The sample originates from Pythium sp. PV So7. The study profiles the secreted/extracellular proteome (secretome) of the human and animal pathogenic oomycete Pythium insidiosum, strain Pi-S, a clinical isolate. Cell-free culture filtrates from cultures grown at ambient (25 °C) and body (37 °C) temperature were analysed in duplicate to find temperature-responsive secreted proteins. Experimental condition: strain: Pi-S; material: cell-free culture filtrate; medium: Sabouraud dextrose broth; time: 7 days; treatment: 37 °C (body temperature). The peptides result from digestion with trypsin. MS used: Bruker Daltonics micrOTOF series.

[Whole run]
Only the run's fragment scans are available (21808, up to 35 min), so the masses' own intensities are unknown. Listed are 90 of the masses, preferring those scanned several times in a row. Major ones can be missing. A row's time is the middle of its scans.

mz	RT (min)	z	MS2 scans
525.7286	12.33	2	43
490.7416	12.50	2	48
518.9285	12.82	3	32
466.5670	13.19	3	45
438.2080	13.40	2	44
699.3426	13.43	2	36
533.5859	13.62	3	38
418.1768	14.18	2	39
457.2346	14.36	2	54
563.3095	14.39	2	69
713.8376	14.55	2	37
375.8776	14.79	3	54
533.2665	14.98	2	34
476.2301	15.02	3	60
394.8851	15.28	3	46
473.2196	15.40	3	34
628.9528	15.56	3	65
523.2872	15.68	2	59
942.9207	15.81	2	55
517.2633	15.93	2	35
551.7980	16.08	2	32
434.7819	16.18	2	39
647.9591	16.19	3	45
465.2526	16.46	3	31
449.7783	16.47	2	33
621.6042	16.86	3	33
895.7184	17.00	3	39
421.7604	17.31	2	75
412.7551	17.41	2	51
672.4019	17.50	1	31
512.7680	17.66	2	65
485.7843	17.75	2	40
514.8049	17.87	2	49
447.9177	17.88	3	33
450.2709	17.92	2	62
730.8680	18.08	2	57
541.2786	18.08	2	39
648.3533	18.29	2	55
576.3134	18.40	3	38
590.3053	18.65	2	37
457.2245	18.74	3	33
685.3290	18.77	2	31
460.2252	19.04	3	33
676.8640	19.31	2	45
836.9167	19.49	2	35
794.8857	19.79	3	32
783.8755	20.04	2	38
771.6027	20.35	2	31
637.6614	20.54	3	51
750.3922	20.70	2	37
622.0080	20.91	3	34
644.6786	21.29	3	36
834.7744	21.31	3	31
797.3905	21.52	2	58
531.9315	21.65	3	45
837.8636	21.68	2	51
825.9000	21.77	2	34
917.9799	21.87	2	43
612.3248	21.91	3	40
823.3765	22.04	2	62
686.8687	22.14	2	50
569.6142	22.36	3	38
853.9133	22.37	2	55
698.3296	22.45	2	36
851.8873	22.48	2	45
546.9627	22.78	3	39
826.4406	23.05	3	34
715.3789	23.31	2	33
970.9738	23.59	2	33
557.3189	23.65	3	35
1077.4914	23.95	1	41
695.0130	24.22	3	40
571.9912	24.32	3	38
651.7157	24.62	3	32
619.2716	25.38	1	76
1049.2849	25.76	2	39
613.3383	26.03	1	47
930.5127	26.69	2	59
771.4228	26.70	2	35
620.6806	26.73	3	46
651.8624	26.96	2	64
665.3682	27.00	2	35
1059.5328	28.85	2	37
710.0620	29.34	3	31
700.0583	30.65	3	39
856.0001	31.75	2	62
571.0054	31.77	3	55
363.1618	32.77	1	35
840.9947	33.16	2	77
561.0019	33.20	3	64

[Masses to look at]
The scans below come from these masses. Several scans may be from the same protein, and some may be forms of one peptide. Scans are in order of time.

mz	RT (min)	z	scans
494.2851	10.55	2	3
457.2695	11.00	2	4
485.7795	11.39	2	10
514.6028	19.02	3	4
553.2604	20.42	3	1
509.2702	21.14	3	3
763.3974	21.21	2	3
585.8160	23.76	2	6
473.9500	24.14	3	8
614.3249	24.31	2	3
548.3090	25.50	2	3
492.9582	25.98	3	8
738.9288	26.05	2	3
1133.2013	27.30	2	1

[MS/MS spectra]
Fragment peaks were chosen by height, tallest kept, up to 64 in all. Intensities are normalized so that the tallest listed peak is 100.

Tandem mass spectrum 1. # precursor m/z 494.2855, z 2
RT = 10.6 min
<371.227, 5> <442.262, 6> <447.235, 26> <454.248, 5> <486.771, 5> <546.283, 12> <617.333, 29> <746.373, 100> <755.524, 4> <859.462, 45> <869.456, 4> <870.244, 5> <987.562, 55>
Proposed peptide: KIEAVGSQR 99%
Peak assignments:
- y4, 447.235
- y6, 617.333
- y7, 746.373
- y8, 859.462
- b3, 371.227
- b4, 442.262

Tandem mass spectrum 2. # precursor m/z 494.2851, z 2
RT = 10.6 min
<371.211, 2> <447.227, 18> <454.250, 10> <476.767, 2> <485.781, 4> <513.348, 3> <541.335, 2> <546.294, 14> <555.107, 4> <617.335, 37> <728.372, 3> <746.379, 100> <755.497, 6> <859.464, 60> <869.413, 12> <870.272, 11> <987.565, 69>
Same precursor as scan 1 and at about the same time. Recurring here: scan 1's y4, y6, y7 and y8.
Proposed peptide: KIEAVGSQR 99%
Peak assignments:
- y4, 447.227
- y5, 546.294
- y6, 617.335
- y7, 746.379
- y8, 859.464
- b5, 541.335
- y7-H2O, 728.372

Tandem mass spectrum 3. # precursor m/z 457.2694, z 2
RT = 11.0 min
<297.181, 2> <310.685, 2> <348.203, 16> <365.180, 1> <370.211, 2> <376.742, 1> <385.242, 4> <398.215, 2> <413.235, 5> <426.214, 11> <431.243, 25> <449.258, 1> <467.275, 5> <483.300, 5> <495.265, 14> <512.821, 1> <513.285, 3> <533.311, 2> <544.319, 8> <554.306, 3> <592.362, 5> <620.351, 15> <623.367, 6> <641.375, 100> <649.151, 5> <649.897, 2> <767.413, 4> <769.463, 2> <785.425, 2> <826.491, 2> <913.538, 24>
Proposed peptide: SGKPLHFK 99%
Peak assignments:
- y3, 431.243
- y4, 544.319
- y5, 641.375
- y6, 769.463
- y6^2, 385.242
- y7, 826.491
- b4, 370.211
- b5, 483.300
- b6, 620.351
- b6^2, 310.685
- b7, 767.413
- internal PLH, 348.203
- internal LHF, 398.215

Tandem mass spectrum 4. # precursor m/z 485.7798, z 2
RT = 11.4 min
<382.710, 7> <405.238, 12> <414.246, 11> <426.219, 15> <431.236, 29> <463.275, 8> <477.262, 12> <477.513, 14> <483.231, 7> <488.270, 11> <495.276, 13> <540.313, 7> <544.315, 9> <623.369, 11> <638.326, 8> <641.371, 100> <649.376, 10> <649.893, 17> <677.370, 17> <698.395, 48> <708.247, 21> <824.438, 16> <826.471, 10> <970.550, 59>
Against scan 3, this peptide measures about 57.02 Da heavier. Shared peaks include scan 3's y3, y4 and y5. Shifted by that mass: scan 3's b5 to 540.313, b6 to 677.370, b7 to 824.438.
Proposed peptide: (cam)-SGKPLHFK 70%
Peak assignments:
- y3, 431.236
- y4, 544.315
- y5, 641.371
- b5, 540.313
- b6, 677.370
- b7, 824.438
- y7-NH3^2, 405.238
- a6, 649.376
- parent-NH3^2, 477.262

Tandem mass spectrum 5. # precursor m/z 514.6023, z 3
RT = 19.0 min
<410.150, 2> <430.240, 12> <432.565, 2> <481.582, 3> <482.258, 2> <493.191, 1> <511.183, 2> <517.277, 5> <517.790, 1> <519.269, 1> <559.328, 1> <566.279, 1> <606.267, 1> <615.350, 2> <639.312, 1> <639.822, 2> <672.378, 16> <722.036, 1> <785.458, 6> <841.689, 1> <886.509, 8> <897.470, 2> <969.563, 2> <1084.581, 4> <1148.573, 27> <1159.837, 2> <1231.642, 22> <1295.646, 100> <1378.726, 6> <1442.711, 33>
Proposed peptide: VFFDM(ox)TLGGKPTGR 99%
Peak assignments:
- y4, 430.240
- y6, 615.350
- y7, 672.378
- y8, 785.458
- y9, 886.509
- y10^2, 517.277
- y11, 1148.573
- y12, 1295.646
- y13, 1442.711
- y11-CH4SO, 1084.581
- y11-NH3^2, 566.279
- y12-CH4SO, 1231.642
- y12-H2O^2, 639.312
- internal FDM(ox)T, 511.183

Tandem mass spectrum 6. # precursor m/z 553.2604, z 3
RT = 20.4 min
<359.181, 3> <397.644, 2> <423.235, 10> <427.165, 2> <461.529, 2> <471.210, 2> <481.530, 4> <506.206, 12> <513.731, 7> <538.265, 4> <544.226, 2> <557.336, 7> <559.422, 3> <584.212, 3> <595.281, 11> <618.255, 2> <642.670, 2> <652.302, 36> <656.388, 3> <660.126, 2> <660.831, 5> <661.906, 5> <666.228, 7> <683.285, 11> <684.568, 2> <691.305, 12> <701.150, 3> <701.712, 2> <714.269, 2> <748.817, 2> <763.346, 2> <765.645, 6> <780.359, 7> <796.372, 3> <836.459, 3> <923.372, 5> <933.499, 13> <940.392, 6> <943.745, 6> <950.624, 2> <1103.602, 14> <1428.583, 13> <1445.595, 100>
Proposed peptide: VIPNFM(ox)C(cam)QGGDFTR 98%
Peak assignments:
- y3, 423.235
- y4, 538.265
- y5, 595.281
- y6, 652.302
- y7, 780.359
- y8, 940.392
- y9^2, 544.226
- y12, 1445.595
- y7-NH3, 763.346
- y8-NH3, 923.372
- y12-NH3, 1428.583
- internal PNFM(ox), 506.206

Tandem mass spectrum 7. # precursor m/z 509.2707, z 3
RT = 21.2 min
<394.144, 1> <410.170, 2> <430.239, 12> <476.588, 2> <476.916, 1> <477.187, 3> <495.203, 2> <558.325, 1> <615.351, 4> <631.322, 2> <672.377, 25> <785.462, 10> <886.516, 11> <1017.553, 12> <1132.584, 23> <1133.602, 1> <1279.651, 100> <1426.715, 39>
Compared with scan 5, this peptide measures about 15.99 Da lighter. The peaks in common include that scan's y4, y6, y7, y8 and y9. Moved by the same mass: scan 5's y11 to 1132.584, y12 to 1279.651, y13 to 1426.715.
Proposed peptide: VFFDMTLGGKPTGR 99%
Peak assignments:
- y4, 430.239
- y5, 558.325
- y6, 615.351
- y7, 672.377
- y8, 785.462
- y9, 886.516
- y10, 1017.553
- y11, 1132.584
- y12, 1279.651
- y13, 1426.715
- y12-H2O^2, 631.322
- internal FDM, 394.144
- internal FFD, 410.170

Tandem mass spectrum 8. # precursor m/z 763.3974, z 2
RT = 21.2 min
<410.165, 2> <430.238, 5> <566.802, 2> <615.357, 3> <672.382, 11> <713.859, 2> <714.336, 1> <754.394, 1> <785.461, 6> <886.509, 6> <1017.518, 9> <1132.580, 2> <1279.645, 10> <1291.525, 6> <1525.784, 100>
The same neutral mass as scan 7, in a different charge state and at about the same time. The peaks in common include that scan's y4, y6, y7, y8, y9, y11 and y12.
Proposed peptide: VFFDMTLGGKPTGR 99%
Peak assignments:
- y4, 430.238
- y6, 615.357
- y7, 672.382
- y8, 785.461
- y9, 886.509
- y11, 1132.580
- y12, 1279.645
- y13^2, 713.859
- parent-H2O^2, 754.394
- parent, 1525.784

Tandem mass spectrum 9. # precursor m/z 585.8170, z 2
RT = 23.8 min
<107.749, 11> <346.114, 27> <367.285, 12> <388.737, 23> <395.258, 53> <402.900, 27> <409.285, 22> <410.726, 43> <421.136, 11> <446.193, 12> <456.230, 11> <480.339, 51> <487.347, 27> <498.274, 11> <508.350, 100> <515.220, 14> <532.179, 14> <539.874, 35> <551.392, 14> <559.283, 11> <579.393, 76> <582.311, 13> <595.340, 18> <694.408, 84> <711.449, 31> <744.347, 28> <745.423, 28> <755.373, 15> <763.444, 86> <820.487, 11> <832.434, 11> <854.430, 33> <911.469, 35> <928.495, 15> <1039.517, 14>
Proposed peptide: VPVVIADC(cam)GQL 98%
Peak assignments:
- b4, 395.258
- b5, 508.350
- b6, 579.393
- b7, 694.408
- b8, 854.430
- b9, 911.469
- b10, 1039.517
- a6, 551.392
- internal C(cam)GQ, 346.114
- internal PVVIAD, 595.340

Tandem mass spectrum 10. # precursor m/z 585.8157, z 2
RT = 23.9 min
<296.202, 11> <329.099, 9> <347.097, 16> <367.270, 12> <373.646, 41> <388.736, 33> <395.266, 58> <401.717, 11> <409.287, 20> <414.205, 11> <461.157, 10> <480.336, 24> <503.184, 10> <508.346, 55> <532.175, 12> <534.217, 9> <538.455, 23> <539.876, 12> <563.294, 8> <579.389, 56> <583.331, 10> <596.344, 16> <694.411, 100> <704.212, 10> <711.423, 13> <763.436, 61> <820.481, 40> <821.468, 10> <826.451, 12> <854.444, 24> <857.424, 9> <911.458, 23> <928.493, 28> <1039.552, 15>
Same precursor as scan 9 and at about the same time. Shared peaks include that scan's b4, b5, b6, b7, b8 and b9.
Proposed peptide: VPVVIADC(cam)GQL 98%
Peak assignments:
- b3, 296.202
- b4, 395.266
- b5, 508.346
- b6, 579.389
- b7, 694.411
- b8, 854.444
- b9, 911.458
- y8-H2O, 857.424
- a4, 367.270
- a8, 826.451

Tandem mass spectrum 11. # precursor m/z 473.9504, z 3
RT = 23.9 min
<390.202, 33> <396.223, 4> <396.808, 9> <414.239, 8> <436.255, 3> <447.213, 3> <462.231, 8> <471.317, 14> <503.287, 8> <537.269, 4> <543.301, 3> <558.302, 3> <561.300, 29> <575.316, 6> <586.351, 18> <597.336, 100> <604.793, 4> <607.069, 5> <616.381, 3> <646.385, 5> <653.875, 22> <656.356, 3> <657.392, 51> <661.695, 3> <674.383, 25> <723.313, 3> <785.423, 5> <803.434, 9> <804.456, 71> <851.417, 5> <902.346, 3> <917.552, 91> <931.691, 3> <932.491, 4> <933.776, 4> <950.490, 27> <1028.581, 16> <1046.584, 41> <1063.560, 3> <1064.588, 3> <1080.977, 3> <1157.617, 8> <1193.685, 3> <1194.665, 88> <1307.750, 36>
Proposed peptide: IIFELFADKVPK 99%
Peak assignments:
- y5, 586.351
- y6, 657.392
- y7, 804.456
- y8, 917.552
- y9, 1046.584
- y10^2, 597.336
- y11^2, 653.875
- y11^3, 436.255
- b4, 503.287
- b5, 616.381
- y9-H2O, 1028.581
- internal IFE, 390.202
- internal FELF, 537.269

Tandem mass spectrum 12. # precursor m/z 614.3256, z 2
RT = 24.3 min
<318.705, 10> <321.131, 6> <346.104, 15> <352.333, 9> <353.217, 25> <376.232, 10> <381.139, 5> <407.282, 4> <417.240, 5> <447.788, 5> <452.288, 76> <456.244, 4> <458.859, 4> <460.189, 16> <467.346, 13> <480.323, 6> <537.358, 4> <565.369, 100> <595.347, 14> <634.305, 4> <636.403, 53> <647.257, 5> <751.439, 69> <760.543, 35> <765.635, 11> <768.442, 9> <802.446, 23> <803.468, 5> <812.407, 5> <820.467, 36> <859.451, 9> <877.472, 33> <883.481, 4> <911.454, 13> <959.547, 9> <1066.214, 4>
Compared with scan 9, this peptide measures about 57.02 Da heavier. Shifted by that mass: scan 9's b5 to 565.369, b6 to 636.403, b7 to 751.439, b8 to 911.454.
Proposed peptide: (cam)-VPVVIADC(cam)GQL 75%
Peak assignments:
- b3, 353.217
- b4, 452.288
- b5, 565.369
- b6, 636.403
- b7, 751.439
- b8, 911.454
- y4-NH3, 460.189
- internal PVVIAD, 595.347

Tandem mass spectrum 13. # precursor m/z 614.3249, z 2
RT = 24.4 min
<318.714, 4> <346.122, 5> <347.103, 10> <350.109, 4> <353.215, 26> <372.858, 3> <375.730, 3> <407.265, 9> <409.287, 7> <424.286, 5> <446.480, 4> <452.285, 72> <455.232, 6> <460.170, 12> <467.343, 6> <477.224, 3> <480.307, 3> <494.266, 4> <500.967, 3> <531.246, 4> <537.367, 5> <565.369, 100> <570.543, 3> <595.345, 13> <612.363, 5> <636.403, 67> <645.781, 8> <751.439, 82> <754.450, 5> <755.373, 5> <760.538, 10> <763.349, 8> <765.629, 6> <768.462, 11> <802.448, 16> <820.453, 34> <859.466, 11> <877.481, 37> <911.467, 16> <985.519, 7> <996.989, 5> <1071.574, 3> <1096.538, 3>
Compared with scan 9, this peptide measures about 57.02 Da heavier. Shifted by that mass: that scan's b4 to 452.285, b5 to 565.369, b6 to 636.403, b7 to 751.439, b8 to 911.467.
Proposed peptide: (cam)-VPVVIADC(cam)GQL 75%
Peak assignments:
- b3, 353.215
- b4, 452.285
- b5, 565.369
- b6, 636.403
- b7, 751.439
- b8, 911.467
- b10, 1096.538
- internal ADC(cam), 347.103
- internal PVVIAD, 595.345

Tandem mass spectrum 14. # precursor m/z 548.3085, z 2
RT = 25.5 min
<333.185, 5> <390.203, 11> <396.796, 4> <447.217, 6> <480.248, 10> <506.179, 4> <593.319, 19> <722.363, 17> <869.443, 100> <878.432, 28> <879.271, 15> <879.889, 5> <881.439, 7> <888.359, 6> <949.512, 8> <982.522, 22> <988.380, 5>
Proposed peptide: IIFELFADK 99%
Peak assignments:
- y4, 480.248
- y5, 593.319
- y6, 722.363
- y7, 869.443
- y8, 982.522
- b8, 949.512
- internal IFE, 390.203

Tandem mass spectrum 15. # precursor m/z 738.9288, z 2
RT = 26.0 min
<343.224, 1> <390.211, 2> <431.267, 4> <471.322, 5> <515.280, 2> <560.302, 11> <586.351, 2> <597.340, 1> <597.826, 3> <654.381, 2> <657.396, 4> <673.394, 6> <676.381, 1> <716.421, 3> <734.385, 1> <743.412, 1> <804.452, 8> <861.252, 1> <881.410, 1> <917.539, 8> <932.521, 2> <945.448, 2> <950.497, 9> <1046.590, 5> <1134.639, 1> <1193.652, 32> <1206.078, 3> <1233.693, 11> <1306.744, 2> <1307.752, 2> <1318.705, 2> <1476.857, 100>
Compared with scan 11, this peptide measures about 57.01 Da heavier. The peaks in common include that scan's y5, y6, y7, y8, y9 and y10^2. Moved by the same mass: that scan's b4 to 560.302, b5 to 673.394.
Proposed peptide: (cam)-IIFELFADKVPK 85%
Peak assignments:
- y4, 471.322
- y5, 586.351
- y6, 657.396
- y7, 804.452
- y8, 917.539
- y9, 1046.590
- y10, 1193.652
- y10^2, 597.340
- y11, 1306.744
- b3, 431.267
- b4, 560.302
- b5, 673.394
- b9, 1134.639
- b10, 1233.693
- y9-NH3^2, 515.280
- parent, 1476.857
- y11+i, 1307.752

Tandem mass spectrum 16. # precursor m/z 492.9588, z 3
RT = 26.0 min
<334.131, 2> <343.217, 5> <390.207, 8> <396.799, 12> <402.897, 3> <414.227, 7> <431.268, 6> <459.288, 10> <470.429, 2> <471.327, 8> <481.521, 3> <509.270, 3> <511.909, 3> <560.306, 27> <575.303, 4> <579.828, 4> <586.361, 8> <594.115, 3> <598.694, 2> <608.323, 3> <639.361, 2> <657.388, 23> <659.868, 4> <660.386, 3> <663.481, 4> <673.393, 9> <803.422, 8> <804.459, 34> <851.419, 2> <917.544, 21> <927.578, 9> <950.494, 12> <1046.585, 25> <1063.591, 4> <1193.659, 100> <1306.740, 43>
Same neutral mass as scan 15, at another charge and at about the same time. Recurring here: scan 15's y4, y5, y6, y7, y8, y9, y10 and y11.
Proposed peptide: (cam)-IIFELFADKVPK 85%
Peak assignments:
- y4, 471.327
- y5, 586.361
- y6, 657.388
- y7, 804.459
- y8, 917.544
- y9, 1046.585
- y10, 1193.659
- y11, 1306.740
- b3, 431.268
- b4, 560.306
- b5, 673.393

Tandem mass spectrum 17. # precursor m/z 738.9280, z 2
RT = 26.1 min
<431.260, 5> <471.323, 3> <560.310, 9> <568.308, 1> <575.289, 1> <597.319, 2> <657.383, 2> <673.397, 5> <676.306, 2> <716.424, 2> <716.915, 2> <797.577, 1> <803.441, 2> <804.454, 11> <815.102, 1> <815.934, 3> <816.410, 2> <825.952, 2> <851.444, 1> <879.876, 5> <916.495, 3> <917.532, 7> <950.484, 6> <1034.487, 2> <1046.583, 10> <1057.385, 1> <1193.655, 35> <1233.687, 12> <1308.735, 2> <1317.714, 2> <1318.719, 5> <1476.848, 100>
Same precursor as scan 15 and at about the same time. Recurring here: that scan's b5, b10, y4, y6, y7, y8, y9 and y10.
Proposed peptide: (cam)-IIFELFADKVPK 65%
Peak assignments:
- y4, 471.323
- y6, 657.383
- y7, 804.454
- y8, 917.532
- y9, 1046.583
- y10, 1193.655
- y10^2, 597.319
- b3, 431.260
- b4, 560.310
- b5, 673.397
- b10, 1233.687

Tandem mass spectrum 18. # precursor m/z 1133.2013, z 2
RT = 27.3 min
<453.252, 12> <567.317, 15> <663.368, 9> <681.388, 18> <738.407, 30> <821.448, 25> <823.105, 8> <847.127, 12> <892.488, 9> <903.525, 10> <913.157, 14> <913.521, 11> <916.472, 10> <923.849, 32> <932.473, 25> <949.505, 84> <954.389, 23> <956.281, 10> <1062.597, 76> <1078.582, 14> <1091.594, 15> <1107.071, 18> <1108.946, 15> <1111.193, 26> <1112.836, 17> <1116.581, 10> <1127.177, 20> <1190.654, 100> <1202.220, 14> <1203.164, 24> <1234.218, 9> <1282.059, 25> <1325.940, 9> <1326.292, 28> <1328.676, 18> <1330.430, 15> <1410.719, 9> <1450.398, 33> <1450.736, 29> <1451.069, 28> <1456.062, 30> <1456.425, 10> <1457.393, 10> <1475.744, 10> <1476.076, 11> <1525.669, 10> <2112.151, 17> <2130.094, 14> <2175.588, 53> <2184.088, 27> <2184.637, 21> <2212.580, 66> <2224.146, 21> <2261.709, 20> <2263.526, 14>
Proposed peptide: not identified

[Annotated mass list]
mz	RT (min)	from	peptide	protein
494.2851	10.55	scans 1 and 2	KIEAVGSQR	Peptidyl-prolyl cis-trans isomerase (A0AAD5LTR3)
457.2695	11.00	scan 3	SGKPLHFK	Peptidyl-prolyl cis-trans isomerase (A0AAD5LTR3)
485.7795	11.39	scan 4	(cam)-SGKPLHFK (uncertain)	Peptidyl-prolyl cis-trans isomerase (A0AAD5LTR3), if the peptide is right
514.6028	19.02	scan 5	VFFDM(ox)TLGGKPTGR	Peptidyl-prolyl cis-trans isomerase (A0AAD5LTR3)
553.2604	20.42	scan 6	VIPNFM(ox)C(cam)QGGDFTR	Peptidyl-prolyl cis-trans isomerase (A0AAD5LTR3)
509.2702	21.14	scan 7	VFFDMTLGGKPTGR	Peptidyl-prolyl cis-trans isomerase (A0AAD5LTR3)
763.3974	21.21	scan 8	VFFDMTLGGKPTGR	Peptidyl-prolyl cis-trans isomerase (A0AAD5LTR3)
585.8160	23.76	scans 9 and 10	VPVVIADC(cam)GQL	Peptidyl-prolyl cis-trans isomerase (A0AAD5LTR3)
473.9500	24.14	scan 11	IIFELFADKVPK	Peptidyl-prolyl cis-trans isomerase (A0AAD5LTR3)
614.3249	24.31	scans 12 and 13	(cam)-VPVVIADC(cam)GQL (uncertain)	Peptidyl-prolyl cis-trans isomerase (A0AAD5LTR3), if the peptide is right
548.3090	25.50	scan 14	IIFELFADK	Peptidyl-prolyl cis-trans isomerase (A0AAD5LTR3)
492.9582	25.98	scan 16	(cam)-IIFELFADKVPK	Peptidyl-prolyl cis-trans isomerase (A0AAD5LTR3)
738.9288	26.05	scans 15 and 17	(cam)-IIFELFADKVPK	Peptidyl-prolyl cis-trans isomerase (A0AAD5LTR3)
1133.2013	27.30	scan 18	unlabelled	-

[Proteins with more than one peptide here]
- Scans 1, 2, 3, 5, 6, 7, 8, 9, 10, 11, 14, 15 and 16: 7 peptides of Peptidyl-prolyl cis-trans isomerase (P43SY_004332, A0AAD5LTR3, Pythium insidiosum). These scans cover residues 6-31, 49-56, 63-76, 148-156 and 161-171 of its 171 residues. Scans 4, 12, 13 and 17 may belong here too.